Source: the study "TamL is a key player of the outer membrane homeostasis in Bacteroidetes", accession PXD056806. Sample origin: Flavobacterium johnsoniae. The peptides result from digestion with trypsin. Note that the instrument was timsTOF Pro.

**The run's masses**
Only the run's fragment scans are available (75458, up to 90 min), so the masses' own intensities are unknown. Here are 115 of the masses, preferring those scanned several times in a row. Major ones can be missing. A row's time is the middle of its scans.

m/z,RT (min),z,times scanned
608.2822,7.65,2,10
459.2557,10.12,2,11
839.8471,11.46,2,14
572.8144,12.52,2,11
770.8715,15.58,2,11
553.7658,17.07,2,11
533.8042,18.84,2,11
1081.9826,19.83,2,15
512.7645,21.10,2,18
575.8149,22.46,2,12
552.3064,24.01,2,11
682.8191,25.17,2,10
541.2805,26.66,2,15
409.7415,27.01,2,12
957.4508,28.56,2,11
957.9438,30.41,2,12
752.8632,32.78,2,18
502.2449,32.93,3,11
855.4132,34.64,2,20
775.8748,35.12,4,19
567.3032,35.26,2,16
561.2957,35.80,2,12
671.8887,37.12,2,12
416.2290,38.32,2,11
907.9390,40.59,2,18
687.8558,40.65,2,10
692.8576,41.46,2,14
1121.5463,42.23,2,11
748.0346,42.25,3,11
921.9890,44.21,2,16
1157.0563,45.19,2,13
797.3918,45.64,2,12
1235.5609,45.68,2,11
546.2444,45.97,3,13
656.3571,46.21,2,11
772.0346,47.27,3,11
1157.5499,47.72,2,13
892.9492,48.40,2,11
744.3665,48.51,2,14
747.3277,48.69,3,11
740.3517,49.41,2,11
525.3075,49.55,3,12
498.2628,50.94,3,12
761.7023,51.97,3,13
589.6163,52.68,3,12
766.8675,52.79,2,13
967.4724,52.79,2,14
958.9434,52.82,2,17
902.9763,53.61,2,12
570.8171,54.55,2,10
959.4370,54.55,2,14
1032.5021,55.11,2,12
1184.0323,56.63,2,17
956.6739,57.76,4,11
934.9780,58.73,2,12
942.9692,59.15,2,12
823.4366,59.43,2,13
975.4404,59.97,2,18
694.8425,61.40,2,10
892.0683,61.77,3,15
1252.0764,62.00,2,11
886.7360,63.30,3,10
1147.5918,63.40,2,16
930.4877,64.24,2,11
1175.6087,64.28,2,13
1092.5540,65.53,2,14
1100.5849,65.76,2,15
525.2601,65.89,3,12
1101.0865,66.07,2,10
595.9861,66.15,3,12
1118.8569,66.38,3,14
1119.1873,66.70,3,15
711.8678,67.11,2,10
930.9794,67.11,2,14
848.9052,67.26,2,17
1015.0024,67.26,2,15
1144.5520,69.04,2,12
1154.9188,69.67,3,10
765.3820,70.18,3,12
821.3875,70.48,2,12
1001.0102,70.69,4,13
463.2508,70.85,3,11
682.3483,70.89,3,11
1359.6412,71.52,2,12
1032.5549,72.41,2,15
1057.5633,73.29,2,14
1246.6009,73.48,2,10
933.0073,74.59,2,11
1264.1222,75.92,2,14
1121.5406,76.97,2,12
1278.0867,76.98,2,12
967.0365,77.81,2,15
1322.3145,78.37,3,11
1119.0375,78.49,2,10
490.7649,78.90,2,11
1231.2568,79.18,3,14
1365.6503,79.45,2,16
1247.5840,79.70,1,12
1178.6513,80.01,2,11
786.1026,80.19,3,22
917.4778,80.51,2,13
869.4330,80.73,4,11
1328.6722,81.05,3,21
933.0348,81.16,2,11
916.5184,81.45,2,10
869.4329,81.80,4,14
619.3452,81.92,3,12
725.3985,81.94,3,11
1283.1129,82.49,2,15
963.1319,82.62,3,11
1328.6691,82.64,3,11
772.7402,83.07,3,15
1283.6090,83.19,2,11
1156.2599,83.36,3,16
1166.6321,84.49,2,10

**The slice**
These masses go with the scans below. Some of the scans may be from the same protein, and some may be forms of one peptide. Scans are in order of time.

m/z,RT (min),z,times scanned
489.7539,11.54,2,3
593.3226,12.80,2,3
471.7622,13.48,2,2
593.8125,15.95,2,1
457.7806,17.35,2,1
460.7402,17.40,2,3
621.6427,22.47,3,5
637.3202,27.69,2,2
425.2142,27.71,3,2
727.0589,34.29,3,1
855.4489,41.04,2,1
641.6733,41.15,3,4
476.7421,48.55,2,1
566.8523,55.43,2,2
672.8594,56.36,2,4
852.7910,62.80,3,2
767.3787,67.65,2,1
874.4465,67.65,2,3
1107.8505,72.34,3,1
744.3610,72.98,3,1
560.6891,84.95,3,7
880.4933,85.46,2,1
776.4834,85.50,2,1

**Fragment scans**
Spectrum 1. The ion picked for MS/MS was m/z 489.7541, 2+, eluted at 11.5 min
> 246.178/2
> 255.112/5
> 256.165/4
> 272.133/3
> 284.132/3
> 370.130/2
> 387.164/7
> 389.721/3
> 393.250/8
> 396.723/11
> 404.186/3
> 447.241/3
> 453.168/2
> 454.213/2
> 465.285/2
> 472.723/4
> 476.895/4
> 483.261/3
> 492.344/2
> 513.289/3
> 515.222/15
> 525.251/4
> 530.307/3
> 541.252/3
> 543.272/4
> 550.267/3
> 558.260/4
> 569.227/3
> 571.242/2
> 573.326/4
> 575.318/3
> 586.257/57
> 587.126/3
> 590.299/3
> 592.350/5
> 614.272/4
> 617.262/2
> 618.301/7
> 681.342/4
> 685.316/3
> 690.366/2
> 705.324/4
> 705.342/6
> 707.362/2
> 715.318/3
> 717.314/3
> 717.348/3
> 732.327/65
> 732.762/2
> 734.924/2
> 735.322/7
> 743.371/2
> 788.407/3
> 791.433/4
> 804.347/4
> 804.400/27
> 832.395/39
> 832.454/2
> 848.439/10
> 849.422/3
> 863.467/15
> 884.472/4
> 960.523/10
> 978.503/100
Peptide candidates:
1. DRDQAFVK 0.99
Protein: Metallophosphoesterase (Fjoh_4929, A5FA43)
Fragment annotation: y2+ +VK (246.178), y3+ +F (393.250), y5+ +QA (592.350), y6+ +D (707.362), y7+ +R (863.467), b2+ +DR (272.133), b3+ +D (387.164), b4+ +Q (515.222), b5+ +A (586.257), b7+ +FV (832.395), y5-NH3+ (575.318), b2-NH3+ (255.112), b3-NH3+ (370.130), b5-NH3+ (569.227), b6-H2O+ (715.318), a5+ (558.260), a7+ (804.400), precursor+ (978.503)

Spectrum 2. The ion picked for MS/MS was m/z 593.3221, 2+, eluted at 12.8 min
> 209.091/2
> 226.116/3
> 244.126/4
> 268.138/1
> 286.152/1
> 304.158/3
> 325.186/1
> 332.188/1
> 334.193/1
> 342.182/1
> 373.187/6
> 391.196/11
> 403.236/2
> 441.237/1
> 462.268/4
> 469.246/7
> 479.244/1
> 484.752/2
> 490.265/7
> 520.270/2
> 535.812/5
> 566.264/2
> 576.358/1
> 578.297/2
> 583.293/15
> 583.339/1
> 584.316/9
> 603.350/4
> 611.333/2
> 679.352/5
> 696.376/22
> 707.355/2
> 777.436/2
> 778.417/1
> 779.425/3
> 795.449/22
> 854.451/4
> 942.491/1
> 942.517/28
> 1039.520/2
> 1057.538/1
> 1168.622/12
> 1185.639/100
Peptide candidates:
1. DKFVLNHNAK 0.99
Protein: Metallophosphoesterase (Fjoh_4929, A5FA43)
Fragment annotation: y3+ +NAK (332.188), y4+ +H (469.246), y5+ +N (583.293), y6+ +L (696.376), y7+ +V (795.449), y8+ +F (942.517), y9++ +K (535.812), b2+ +DK (244.126), b3+ +F (391.196), b4+ +V (490.265), b5+ +L (603.350), b7+ +NH (854.451), b8++ +N (484.752), b9+ +A (1039.520), b9++ (520.270), y5-NH3+ (566.264), y6-NH3+ (679.352), y7-NH3+ (778.417), b2-H2O+ (226.116), b3-H2O+ (373.187), a4+ (462.268), precursor-H2O++ (584.316), precursor+ (1185.639)

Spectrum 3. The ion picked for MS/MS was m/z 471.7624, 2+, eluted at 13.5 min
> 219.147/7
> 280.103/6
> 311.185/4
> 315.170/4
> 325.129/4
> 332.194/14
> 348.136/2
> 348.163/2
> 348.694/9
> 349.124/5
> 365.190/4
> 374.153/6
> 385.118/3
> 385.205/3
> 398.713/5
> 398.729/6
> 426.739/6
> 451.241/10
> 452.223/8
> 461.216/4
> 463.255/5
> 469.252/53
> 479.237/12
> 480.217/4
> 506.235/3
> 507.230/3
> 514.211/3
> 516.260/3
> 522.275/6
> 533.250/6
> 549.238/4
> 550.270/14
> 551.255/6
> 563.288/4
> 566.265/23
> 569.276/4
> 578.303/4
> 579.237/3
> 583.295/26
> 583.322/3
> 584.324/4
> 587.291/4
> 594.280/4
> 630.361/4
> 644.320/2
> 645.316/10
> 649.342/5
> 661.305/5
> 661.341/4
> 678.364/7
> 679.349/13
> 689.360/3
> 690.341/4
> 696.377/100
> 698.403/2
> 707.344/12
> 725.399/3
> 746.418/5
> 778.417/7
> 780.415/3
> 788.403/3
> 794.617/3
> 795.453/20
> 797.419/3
Relative to scan 2, the neutral mass is about 243.12 Da lighter. Shared peaks include scan 2's y3+, y4+, y5+, y6+ and y7+. Moved by the same mass, divided by the ion's charge: that scan's b9++ to 398.713 (b7++ here).
Peptide candidates:
1. FVLNHNAK 0.99
Protein: Metallophosphoesterase (Fjoh_4929, A5FA43)
Fragment annotation: y3+ +NAK (332.194), y4+ +H (469.252), y5+ +N (583.295), y6+ +L (696.377), y6++ (348.694), y7+ +V (795.453), b7++ (398.713), y3-NH3+ (315.170), y4-H2O+ (451.241), y4-NH3+ (452.223), y5-NH3+ (566.265), y6-NH3+ (679.349), y7-NH3+ (778.417), a2+ (219.147), precursor-NH3++ (463.255), int(LNHN) (479.237)

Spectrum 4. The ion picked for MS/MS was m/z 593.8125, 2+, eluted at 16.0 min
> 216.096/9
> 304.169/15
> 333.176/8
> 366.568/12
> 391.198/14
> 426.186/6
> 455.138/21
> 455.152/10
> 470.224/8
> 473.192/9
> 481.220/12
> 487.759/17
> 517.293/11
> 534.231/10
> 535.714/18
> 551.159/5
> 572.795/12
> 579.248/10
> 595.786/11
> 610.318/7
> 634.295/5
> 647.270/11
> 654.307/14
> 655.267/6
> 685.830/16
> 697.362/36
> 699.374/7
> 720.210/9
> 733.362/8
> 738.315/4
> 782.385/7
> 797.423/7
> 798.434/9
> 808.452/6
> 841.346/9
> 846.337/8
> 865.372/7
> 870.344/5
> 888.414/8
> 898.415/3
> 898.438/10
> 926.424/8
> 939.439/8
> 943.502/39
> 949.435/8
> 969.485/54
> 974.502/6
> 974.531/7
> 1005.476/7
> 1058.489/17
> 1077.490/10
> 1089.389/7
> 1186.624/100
Compared with scan 2, this peptide measures about 0.98 Da heavier. Shared peaks include scan 2's b3+. Shifted by that mass: scan 2's y3+ to 333.176, y6+ to 697.362, y8+ to 943.502.
Peptide candidates:
1. DKFVLNHN[Deamidated]AK 0.90
Protein: Metallophosphoesterase (Fjoh_4929, A5FA43)
Fragment annotation: y3+ +N[Deamidated]AK (333.176), y6+ +LNH (697.362), y8+ +FV (943.502), b3+ +DKF (391.198), b8+ (969.485), b6-H2O+ (699.374), precursor+ (1186.624)

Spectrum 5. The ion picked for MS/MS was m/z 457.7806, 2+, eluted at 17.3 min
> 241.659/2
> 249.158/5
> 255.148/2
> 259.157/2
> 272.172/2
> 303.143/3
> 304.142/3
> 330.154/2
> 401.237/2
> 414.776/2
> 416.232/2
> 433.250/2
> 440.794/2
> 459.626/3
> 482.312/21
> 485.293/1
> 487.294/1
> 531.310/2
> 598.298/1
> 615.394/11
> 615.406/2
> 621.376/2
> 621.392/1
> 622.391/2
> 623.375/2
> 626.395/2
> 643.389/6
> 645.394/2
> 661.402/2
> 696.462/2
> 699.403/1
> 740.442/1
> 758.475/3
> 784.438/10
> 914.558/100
Peptide candidates:
1. IYRPIPR 0.95
Protein: Metallophosphoesterase (Fjoh_4929, A5FA43)
Fragment annotation: y2+ +PR (272.172), y4+ +PI (482.312), y4++ (241.659), y6++ +YR (401.237), b3+ +IYR (433.250), b5+ +PI (643.389), b6+ +P (740.442), y2-NH3+ (255.148), y5-NH3+ (621.376), y6-NH3+ (784.438), b3-NH3+ (416.232), a2+ (249.158), a5+ (615.394), precursor+ (914.558)

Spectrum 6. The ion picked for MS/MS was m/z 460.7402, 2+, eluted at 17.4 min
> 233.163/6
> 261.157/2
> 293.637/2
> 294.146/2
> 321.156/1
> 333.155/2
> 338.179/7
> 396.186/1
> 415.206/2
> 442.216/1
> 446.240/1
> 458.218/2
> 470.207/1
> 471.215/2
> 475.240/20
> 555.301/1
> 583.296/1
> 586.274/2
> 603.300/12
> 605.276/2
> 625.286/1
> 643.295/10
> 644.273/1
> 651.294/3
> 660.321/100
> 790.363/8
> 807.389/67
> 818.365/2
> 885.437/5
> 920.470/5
Peptide candidates:
1. LFGQHYR 0.99
Protein: Metallophosphoesterase (Fjoh_4929, A5FA43)
Fragment annotation: y2+ +YR (338.179), y3+ +H (475.240), y4+ +Q (603.300), y5+ +G (660.321), y6+ +F (807.389), b2+ +LF (261.157), b4+ +GQ (446.240), b5+ +H (583.296), y2-NH3+ (321.156), y3-NH3+ (458.218), y4-NH3+ (586.274), y4-NH3++ (293.637), y5-NH3+ (643.295), y6-NH3+ (790.363), a2+ (233.163), a5+ (555.301), precursor+ (920.470), int(FGQ) (333.155)

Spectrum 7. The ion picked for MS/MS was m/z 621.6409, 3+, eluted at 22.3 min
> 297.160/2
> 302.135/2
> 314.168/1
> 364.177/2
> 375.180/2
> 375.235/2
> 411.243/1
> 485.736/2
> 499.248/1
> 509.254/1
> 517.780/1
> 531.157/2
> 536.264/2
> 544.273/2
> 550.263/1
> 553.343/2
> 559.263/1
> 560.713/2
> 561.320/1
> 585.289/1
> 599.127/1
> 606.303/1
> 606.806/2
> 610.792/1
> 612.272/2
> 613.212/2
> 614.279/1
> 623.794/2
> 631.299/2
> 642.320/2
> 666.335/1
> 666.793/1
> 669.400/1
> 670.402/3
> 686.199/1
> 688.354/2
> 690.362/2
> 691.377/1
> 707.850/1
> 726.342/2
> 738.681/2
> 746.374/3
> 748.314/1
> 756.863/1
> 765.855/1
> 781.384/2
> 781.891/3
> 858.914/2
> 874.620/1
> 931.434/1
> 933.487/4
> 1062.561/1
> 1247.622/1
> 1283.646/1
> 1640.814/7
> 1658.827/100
Peptide candidates:
1. GFPADKNAEDKELAETK 0.99
Protein: Metallophosphoesterase (Fjoh_4929, A5FA43)
Fragment annotation: y5+ (561.320), y6+ +E (690.362), y8+ +DK (933.487), y11+ +NAE (1247.622), y12++ +K (688.354), y14++ +AD (781.384), y15+ +P (1658.827), b16++ (858.914), y15-H2O+ (1640.814), int(AET) (302.135), int(ELA) (314.168), y14++ isotope (781.891)

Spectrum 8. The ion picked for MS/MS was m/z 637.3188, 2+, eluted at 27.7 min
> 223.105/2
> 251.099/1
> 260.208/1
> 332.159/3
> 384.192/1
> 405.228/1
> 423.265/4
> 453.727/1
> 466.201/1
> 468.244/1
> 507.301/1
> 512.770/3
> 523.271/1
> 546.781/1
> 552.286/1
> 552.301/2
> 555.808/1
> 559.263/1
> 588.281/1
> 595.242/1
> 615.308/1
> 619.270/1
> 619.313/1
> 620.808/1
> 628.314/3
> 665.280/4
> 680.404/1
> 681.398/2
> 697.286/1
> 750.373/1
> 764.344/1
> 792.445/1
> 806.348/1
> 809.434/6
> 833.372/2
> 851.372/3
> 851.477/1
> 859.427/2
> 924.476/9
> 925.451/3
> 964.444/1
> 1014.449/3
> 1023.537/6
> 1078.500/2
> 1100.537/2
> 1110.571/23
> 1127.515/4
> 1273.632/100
Peptide candidates:
1. YSVDEKEYIK 0.99
Protein: Metallophosphoesterase (Fjoh_4929, A5FA43)
Fragment annotation: y3+ +YIK (423.265), y4+ +E (552.301), y5+ +K (680.404), y6+ +E (809.434), y6++ (405.228), y7+ +D (924.476), y8+ +V (1023.537), y9+ +S (1110.571), b2+ +YS (251.099), b7+ (851.372), b8+ +Y (1014.449), b9+ +I (1127.515), y7-H2O++ (453.727), y9-H2O++ (546.781), b3-H2O+ (332.159), b7-H2O+ (833.372), a2+ (223.105), precursor-H2O++ (628.314), precursor+ (1273.632)

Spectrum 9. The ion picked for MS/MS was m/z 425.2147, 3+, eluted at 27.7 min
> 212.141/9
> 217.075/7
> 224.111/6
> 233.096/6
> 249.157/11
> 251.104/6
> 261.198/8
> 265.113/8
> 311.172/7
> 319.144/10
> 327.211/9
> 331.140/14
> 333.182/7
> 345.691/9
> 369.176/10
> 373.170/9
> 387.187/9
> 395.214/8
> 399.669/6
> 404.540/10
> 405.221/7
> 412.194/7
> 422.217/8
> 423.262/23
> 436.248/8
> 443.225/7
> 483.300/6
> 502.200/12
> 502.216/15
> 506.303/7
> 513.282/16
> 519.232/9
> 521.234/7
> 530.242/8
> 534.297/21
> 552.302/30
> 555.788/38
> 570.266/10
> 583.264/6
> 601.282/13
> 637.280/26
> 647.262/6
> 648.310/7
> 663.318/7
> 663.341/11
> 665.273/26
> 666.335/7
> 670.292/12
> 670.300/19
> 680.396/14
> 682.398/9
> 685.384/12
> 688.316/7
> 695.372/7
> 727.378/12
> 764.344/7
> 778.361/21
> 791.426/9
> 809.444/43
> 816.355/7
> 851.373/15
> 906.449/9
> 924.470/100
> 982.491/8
Same neutral mass as scan 8, at another charge and at about the same time. Shared peaks include that scan's b2+, b7+, y3+, y4+, y5+, y6+, y6++ and y7+.
Peptide candidates:
1. YSVDEKEYIK 0.99
Protein: Metallophosphoesterase (Fjoh_4929, A5FA43)
Fragment annotation: y3+ +YIK (423.262), y4+ +E (552.302), y5+ +K (680.396), y6+ +E (809.444), y6++ (405.221), y7+ +D (924.470), y9++ +SV (555.788), b2+ +YS (251.104), b7+ (851.373), y4-H2O+ (534.297), y6-H2O+ (791.426), y7-H2O+ (906.449), b2-H2O+ (233.096), int(EKE-H2O) (369.176), int(DEK) (373.170), int(EKE) (387.187), int(DEKE) (502.216)

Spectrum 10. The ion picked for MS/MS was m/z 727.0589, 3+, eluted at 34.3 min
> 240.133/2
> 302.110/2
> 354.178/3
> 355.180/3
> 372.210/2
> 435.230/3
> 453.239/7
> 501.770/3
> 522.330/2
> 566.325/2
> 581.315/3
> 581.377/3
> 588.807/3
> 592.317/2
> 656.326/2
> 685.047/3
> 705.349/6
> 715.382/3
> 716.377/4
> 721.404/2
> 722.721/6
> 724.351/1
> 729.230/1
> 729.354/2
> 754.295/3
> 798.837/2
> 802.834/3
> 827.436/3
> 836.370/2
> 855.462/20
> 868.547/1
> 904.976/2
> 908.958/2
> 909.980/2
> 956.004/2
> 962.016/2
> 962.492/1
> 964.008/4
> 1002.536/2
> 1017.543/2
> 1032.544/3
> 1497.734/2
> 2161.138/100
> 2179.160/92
Peptide candidates:
1. QKNVIVVSGHDHNLQYISK 0.90
Protein: Metallophosphoesterase (Fjoh_4929, A5FA43)
Fragment annotation: y8+ (1002.536), y8++ (501.770), y11++ +GHD (656.326), y13+ +VS (1497.734), y15++ +IV (855.462), y16++ +V (904.976), y17++ +N (962.016), y18-NH3++ (1017.543), b2-NH3+ (240.133), b3-NH3+ (354.178), b4-NH3+ (453.239), b5-NH3+ (566.325), precursor+ (2179.160)

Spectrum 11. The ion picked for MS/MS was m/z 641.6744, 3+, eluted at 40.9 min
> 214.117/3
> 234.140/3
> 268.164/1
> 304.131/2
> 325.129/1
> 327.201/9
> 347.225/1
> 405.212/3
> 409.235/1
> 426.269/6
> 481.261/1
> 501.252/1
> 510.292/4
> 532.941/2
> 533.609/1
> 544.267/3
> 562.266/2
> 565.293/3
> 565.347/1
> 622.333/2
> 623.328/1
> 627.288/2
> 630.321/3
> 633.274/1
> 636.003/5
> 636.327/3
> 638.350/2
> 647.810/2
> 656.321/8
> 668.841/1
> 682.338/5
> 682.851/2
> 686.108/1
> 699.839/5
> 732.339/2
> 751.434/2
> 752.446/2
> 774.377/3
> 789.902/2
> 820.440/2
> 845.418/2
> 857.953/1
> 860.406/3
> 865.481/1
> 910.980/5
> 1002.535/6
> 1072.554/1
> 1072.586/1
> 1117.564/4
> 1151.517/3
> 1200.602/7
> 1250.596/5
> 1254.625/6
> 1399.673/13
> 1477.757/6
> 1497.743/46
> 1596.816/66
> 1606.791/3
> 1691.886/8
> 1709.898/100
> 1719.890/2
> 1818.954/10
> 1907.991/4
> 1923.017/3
Relative to scan 10, the neutral mass is about 256.15 Da lighter. Shared peaks include that scan's y8+, y11++ and y13+.
Peptide candidates:
1. NVIVVSGHDHNLQYISK 0.99
Protein: Metallophosphoesterase (Fjoh_4929, A5FA43)
Fragment annotation: y3+ +ISK (347.225), y4+ +Y (510.292), y5+ +Q (638.350), y6+ +L (751.434), y7+ +N (865.481), y8+ +H (1002.535), y9+ +D (1117.564), y10+ +H (1254.625), y11++ +G (656.321), y12++ +S (699.839), y13+ +V (1497.743), y14+ +V (1596.816), y14+++ (532.941), y15+ +I (1709.898), b2+ +NV (214.117), b3+ +I (327.201), b4+ +V (426.269), y11-NH3++ (647.810), y14-H2O++ (789.902), y15-H2O+ (1691.886), precursor-NH3+++ (636.003), precursor+ (1923.017), int(LQY) (405.212)

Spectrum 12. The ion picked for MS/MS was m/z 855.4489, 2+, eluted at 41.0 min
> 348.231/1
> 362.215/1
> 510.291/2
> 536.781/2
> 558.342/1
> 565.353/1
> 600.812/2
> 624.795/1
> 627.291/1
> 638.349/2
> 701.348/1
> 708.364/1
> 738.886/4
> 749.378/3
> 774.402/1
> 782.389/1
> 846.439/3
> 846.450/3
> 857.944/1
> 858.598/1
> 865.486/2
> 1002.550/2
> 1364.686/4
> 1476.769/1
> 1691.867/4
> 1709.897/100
Compared with scan 11, the neutral mass is about 213.12 Da lighter. The peaks in common include that scan's y4+, y5+, y7+ and y8+.
Peptide candidates:
1. IVVSGHDHNLQYISK 0.99
Protein: Metallophosphoesterase (Fjoh_4929, A5FA43)
Fragment annotation: y4+ (510.291), y5+ +Q (638.349), y7+ +NL (865.486), y8+ +H (1002.550), y13++ (749.378), b7+ (708.364), b10++ +HNL (536.781), b11++ +Q (600.812), b13+ +YI (1476.769), b13++ (738.886), b14++ +S (782.389), precursor-H2O++ (846.450), precursor+ (1709.897)

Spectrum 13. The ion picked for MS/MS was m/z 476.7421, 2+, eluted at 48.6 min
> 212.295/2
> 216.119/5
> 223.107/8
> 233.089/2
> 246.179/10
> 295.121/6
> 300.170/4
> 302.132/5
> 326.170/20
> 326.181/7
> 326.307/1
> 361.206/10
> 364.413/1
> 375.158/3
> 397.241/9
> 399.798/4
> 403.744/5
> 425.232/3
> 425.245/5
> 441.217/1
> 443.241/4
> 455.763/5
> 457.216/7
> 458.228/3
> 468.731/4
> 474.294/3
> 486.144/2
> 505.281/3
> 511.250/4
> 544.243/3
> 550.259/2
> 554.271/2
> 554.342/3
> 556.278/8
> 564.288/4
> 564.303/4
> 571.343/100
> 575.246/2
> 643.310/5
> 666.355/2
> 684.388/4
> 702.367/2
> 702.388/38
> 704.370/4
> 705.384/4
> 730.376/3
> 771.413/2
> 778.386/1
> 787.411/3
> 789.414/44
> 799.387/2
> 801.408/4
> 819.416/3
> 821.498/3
Peptide candidates:
1. YSMPIDVK 0.99
Protein: Metallophosphoesterase (Fjoh_4929, A5FA43)
Fragment annotation: y2+ +VK (246.179), y3+ +D (361.206), y4+ +I (474.294), y5+ +P (571.343), y6+ +M (702.388), y7+ +S (789.414), y6-H2O+ (684.388), y7-H2O+ (771.413), b2-H2O+ (233.089), a2+ (223.107), int(PID) (326.170)

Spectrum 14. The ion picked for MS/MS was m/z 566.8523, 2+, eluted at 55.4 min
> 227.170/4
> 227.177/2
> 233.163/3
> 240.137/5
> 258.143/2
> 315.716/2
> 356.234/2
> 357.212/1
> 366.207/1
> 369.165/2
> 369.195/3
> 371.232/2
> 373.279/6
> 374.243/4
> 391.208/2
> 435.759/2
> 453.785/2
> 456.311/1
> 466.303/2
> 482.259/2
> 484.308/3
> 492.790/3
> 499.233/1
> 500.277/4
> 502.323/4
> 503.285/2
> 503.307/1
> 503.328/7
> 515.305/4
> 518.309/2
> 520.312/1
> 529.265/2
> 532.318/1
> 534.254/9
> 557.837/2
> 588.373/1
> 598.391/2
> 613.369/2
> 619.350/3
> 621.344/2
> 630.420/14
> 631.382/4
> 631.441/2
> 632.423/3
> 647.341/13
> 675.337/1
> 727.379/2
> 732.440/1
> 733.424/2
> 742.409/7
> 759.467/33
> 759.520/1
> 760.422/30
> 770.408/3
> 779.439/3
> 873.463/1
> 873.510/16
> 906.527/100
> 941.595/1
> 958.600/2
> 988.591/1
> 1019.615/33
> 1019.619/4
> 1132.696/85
Peptide candidates:
1. LLFEKEIIK 0.99
Protein: Metallophosphoesterase (Fjoh_4929, A5FA43)
Fragment annotation: y3+ +IIK (373.279), y4+ +E (502.323), y5+ +K (630.420), y5++ (315.716), y6+ +E (759.467), y7+ +F (906.527), y8+ +L (1019.615), b2+ +LL (227.177), b3+ +F (374.243), b4+ +E (503.285), b5+ +K (631.382), b6+ +E (760.422), b7+ +I (873.510), y4-H2O+ (484.308), y6-H2O++ (371.232), b3-H2O+ (356.234), b5-H2O+ (613.369), b6-H2O+ (742.409), precursor-H2O++ (557.837), precursor+ (1132.696), int(EK) (258.143), int(FEKE) (534.254)

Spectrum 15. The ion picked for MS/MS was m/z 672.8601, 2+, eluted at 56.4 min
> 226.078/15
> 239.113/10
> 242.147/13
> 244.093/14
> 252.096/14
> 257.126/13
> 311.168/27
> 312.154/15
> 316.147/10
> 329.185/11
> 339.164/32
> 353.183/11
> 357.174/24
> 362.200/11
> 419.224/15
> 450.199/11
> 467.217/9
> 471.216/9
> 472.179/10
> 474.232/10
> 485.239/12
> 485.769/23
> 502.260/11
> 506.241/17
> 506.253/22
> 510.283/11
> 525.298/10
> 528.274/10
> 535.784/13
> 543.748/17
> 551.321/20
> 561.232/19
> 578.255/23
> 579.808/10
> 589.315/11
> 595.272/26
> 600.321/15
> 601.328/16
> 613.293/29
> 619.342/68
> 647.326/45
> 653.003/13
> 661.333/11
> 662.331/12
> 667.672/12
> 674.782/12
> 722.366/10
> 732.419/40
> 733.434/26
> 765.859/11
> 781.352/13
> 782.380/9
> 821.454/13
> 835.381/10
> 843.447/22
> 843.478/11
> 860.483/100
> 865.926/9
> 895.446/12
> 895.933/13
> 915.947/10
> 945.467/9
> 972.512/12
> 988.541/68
Peptide candidates:
1. ENIQQIISGAGSK 0.99
Protein: Metallophosphoesterase (Fjoh_4929, A5FA43)
Fragment annotation: y4+ (362.200), y5+ +G (419.224), y6+ +S (506.253), y7+ +I (619.342), y8+ +I (732.419), y9+ +Q (860.483), y10+ +Q (988.541), y11++ +I (551.321), b2+ +EN (244.093), b3+ +I (357.174), b4+ +Q (485.239), b5+ +Q (613.293), y7-H2O+ (601.328), y9-NH3+ (843.447), y10-H2O++ (485.769), b2-H2O+ (226.078), b3-H2O+ (339.164), b4-H2O+ (467.217), b5-H2O+ (595.272), b7-H2O+ (821.454), a3+ (329.185), int(QQ) (257.126)

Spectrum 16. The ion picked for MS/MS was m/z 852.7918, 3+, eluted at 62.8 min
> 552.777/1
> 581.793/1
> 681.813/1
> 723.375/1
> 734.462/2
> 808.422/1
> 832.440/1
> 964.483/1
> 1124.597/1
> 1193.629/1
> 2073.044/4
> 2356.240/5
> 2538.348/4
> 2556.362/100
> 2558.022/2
Peptide candidates:
1. TVVLAIHHPLLSN[Deamidated]GTHGGQFSLEK 0.50
2. something unlisted 0.50
Protein: Metallophosphoesterase (Fjoh_4929, A5FA43), if the peptide is right
Fragment annotation: y7+ (808.422), y13++ (681.813), y19+ (2073.044), y22+ +VLA (2356.240), b7+ (734.462), precursor+ (2556.362)

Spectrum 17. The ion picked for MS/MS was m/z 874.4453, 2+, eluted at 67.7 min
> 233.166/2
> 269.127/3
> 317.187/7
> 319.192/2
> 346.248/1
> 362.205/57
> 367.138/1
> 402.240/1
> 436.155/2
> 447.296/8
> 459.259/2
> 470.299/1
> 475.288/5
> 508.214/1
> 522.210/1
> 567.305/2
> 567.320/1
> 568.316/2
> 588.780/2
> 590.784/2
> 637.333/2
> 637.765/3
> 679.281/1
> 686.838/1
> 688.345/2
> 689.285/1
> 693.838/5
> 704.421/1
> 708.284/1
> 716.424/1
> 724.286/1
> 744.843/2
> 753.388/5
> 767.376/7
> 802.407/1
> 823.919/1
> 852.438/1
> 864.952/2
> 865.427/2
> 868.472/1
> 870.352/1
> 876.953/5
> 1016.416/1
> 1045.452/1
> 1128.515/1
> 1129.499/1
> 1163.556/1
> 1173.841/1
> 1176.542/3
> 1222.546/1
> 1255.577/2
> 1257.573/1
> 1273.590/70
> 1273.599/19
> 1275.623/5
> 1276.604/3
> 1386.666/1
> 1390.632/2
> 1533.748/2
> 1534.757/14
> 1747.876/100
Peptide candidates:
1. TIFIPGNHDWYSGIK 0.99
Protein: Metallophosphoesterase (Fjoh_4929, A5FA43)
Fragment annotation: y5+ (567.320), y6+ +W (753.388), y10+ (1176.542), y10++ (588.780), y11+ +P (1273.599), y12+ +I (1386.666), y12++ (693.838), y13+ +F (1533.748), y13++ (767.376), y14++ +I (823.919), b3+ +TIF (362.205), b4+ +I (475.288), b13++ (744.843), y11-H2O+ (1255.577), b10-H2O+ (1163.556), a4+ (447.296), precursor-H2O++ (865.427), precursor+ (1747.876), int(NHD) (367.138)

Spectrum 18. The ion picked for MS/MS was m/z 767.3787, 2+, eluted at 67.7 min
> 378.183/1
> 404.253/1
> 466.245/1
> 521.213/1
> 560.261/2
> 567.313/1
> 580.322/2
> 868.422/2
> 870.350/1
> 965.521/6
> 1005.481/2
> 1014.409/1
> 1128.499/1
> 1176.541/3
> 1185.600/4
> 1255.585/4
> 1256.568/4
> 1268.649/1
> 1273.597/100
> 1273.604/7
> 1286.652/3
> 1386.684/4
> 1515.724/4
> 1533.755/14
Relative to scan 17, the neutral mass is about 214.13 Da lighter. Shared peaks include that scan's y5+, y10+, y11+ and y12+.
Peptide candidates:
1. FIPGNHDWYSGIK 0.99
Protein: Metallophosphoesterase (Fjoh_4929, A5FA43)
Fragment annotation: y4+ (404.253), y5+ +Y (567.313), y7+ +DW (868.422), y8+ +H (1005.481), y9++ +N (560.261), y10+ +G (1176.541), y11+ +P (1273.597), y12+ +I (1386.684), y11-H2O+ (1255.585), precursor+ (1533.755), int(PGNHD) (521.213)

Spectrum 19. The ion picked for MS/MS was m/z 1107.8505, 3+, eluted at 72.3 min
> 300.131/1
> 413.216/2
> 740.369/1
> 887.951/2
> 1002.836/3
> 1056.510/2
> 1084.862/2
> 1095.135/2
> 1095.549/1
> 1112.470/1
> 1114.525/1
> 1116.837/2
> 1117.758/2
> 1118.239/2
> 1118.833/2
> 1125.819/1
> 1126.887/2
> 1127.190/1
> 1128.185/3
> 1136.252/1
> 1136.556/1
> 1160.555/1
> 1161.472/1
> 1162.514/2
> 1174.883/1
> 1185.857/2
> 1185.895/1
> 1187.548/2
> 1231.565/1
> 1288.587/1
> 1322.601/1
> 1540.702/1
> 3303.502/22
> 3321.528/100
Peptide candidates:
1. QNGLGEFNAGFGDQLYMVEERPADNHLDGK 0.60
2. something unlisted 0.40
Protein: Metallophosphoesterase (Fjoh_4929, A5FA43), if the peptide is right
Fragment annotation: y13++ (740.369), y22++ (1231.565), y23++ +N (1288.587), b3+ +QNG (300.131), b4+ +L (413.216), y18-H2O++ (1056.510), y21-NH3++ (1187.548), precursor+ (3321.528)

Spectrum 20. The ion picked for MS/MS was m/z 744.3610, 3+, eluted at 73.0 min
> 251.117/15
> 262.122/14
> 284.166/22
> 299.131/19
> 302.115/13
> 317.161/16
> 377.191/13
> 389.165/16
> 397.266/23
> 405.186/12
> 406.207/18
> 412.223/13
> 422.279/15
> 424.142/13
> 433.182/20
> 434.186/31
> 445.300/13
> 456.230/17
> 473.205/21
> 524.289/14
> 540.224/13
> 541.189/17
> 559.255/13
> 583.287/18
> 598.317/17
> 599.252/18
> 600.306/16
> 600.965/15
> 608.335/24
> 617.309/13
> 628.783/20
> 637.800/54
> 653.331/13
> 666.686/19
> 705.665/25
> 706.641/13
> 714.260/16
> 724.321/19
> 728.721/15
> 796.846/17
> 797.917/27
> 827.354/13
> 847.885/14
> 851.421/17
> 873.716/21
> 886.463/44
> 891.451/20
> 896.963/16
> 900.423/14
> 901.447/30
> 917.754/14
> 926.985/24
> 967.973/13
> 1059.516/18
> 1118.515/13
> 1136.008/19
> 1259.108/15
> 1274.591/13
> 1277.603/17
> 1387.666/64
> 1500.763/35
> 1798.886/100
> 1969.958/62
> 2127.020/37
Peptide candidates:
1. NFGNPSNIIGTDDMMLNLHK 0.90
Protein: Metallophosphoesterase (Fjoh_4929, A5FA43)
Fragment annotation: y2+ +HK (284.166), y7+ (886.463), y11+ (1274.591), y11++ (637.800), y12+ +I (1387.666), y13+ +I (1500.763), y15++ +SN (851.421), y16+ +P (1798.886), y18+ +GN (1969.958), b2+ +NF (262.122), b4+ +GN (433.182), y11-H2O++ (628.783), b3-NH3+ (302.115), b6-H2O+ (599.252), a4+ (405.186), int(PSNI) (412.223)

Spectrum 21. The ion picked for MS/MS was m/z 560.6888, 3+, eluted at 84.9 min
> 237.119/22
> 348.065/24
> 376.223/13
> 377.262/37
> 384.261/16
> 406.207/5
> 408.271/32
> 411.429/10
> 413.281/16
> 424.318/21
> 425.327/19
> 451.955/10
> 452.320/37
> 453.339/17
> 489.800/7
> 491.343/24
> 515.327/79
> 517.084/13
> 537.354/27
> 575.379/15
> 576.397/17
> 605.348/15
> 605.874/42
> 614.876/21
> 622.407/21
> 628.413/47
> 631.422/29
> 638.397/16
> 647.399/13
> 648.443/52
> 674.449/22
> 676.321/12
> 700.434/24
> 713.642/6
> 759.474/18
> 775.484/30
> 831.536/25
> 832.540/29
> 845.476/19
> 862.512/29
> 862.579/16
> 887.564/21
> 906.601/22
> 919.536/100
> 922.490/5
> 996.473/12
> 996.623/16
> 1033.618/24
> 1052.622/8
Peptide candidates:
1. KIPLPVIGSFINLLR 0.99
Protein: Metallophosphoesterase (Fjoh_4929, A5FA43)
Fragment annotation: y4+ (515.327), y5+ +I (628.413), y6+ +F (775.484), y7+ +S (862.512), y8+ +G (919.536), y11++ +PVI (614.876), b4+ (452.320), b6+ +PV (648.443), y3-NH3+ (384.261), y7-NH3+ (845.476), y11-H2O++ (605.874), b6-NH3+ (631.422), b9-H2O+ (887.564)

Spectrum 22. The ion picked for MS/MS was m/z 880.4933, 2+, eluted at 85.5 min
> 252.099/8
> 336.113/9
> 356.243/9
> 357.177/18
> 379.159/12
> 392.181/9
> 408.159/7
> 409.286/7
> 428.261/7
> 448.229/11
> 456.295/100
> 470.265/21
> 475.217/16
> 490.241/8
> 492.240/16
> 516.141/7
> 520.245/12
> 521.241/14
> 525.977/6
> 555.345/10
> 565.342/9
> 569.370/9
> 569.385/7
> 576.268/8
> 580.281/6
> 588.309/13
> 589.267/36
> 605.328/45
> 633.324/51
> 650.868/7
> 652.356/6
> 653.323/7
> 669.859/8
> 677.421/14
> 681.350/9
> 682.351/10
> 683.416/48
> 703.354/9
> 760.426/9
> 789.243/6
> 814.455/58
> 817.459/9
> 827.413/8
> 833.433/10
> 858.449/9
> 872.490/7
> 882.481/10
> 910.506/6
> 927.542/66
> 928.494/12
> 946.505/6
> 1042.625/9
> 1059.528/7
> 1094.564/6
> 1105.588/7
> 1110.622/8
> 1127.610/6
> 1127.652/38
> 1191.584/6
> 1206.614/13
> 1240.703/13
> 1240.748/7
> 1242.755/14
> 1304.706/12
Peptide candidates:
1. YDGALLSILMNIPALR 0.99
Protein: Metallophosphoesterase (Fjoh_4929, A5FA43)
Fragment annotation: y4+ (456.295), y5+ +I (569.370), y6+ +N (683.416), y7+ +M (814.455), y8+ +L (927.542), y10+ +SI (1127.652), y11+ +L (1240.748), y12++ +L (677.421), b3+ +YDG (336.113), b5+ +AL (520.245), b6+ +L (633.324), b8+ +SI (833.433), b12+ (1304.706), y8-NH3+ (910.506), y10-NH3+ (1110.622), a5+ (492.240), a6+ (605.328), int(DGAL) (357.177)

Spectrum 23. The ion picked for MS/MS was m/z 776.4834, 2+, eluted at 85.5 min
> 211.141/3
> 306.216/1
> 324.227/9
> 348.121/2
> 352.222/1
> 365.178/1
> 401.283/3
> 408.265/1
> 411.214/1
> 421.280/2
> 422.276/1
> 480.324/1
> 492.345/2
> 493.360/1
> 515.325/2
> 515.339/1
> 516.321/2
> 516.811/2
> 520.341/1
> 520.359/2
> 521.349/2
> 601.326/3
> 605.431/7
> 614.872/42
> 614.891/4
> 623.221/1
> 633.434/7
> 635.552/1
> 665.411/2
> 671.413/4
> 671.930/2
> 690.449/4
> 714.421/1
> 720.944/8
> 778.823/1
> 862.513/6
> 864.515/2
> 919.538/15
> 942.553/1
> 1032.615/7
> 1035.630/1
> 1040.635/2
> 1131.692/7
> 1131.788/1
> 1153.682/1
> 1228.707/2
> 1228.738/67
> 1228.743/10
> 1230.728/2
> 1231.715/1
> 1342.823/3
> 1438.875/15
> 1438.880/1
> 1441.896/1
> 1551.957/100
Relative to scan 21, this peptide measures about 128.09 Da lighter. The peaks in common include scan 21's y4+, y7+, y8+ and y11++. Moved by the same mass: scan 21's b4+ to 324.227 (b3+ here), b6+ to 520.341 (b5+ here).
Peptide candidates:
1. IPLPVIGSFINLLR 0.99
Protein: Metallophosphoesterase (Fjoh_4929, A5FA43)
Fragment annotation: y3+ +LLR (401.283), y4+ +N (515.325), y7+ +SFI (862.513), y8+ +G (919.538), y9+ +I (1032.615), y9++ (516.811), y10+ +V (1131.692), y11+ +P (1228.743), y11++ (614.872), y12++ +L (671.413), y13+ +P (1438.880), b2+ +IP (211.141), b3+ +L (324.227), b4+ +P (421.280), b5+ +V (520.341), b6+ +I (633.434), b7+ +G (690.449), b3-H2O+ (306.216), precursor+ (1551.957)

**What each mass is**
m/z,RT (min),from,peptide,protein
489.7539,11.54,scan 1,DRDQAFVK,Metallophosphoesterase (A5FA43)
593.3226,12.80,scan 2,DKFVLNHNAK,Metallophosphoesterase (A5FA43)
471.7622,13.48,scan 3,FVLNHNAK,Metallophosphoesterase (A5FA43)
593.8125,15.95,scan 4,DKFVLNHN[Deamidated]AK,Metallophosphoesterase (A5FA43)
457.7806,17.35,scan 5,IYRPIPR,Metallophosphoesterase (A5FA43)
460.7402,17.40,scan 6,LFGQHYR,Metallophosphoesterase (A5FA43)
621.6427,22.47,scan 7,GFPADKNAEDKELAETK,Metallophosphoesterase (A5FA43)
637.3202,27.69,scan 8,YSVDEKEYIK,Metallophosphoesterase (A5FA43)
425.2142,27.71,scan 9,YSVDEKEYIK,Metallophosphoesterase (A5FA43)
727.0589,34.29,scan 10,QKNVIVVSGHDHNLQYISK,Metallophosphoesterase (A5FA43)
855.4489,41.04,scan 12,IVVSGHDHNLQYISK,Metallophosphoesterase (A5FA43)
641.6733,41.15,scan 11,NVIVVSGHDHNLQYISK,Metallophosphoesterase (A5FA43)
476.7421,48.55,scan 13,YSMPIDVK,Metallophosphoesterase (A5FA43)
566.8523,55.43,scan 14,LLFEKEIIK,Metallophosphoesterase (A5FA43)
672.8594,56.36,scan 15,ENIQQIISGAGSK,Metallophosphoesterase (A5FA43)
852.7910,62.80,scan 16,TVVLAIHHPLLSN[Deamidated]GTHGGQFSLEK (only a guess),"Metallophosphoesterase (A5FA43), if the peptide is right"
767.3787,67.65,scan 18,FIPGNHDWYSGIK,Metallophosphoesterase (A5FA43)
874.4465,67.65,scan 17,TIFIPGNHDWYSGIK,Metallophosphoesterase (A5FA43)
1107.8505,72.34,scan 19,QNGLGEFNAGFGDQLYMVEERPADNHLDGK (uncertain),"Metallophosphoesterase (A5FA43), if the peptide is right"
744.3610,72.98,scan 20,NFGNPSNIIGTDDMMLNLHK,Metallophosphoesterase (A5FA43)
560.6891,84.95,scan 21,KIPLPVIGSFINLLR,Metallophosphoesterase (A5FA43)
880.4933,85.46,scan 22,YDGALLSILMNIPALR,Metallophosphoesterase (A5FA43)
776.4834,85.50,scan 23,IPLPVIGSFINLLR,Metallophosphoesterase (A5FA43)

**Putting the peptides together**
- Scans 1, 2, 3, 4, 5, 6, 7, 8, 9, 10, 11, 12, 13, 14, 15, 17, 18, 20, 21, 22 and 23: 19 peptides of Metallophosphoesterase (Fjoh_4929, A5FA43). These scans cover residues 103-119, 134-148, 262-276, 305-336, 380-388, 425-431, 434-441, 579-598, 602-611, 641-671 and 776-785 of its 1243 residues. Scans 16 and 19 may belong here too.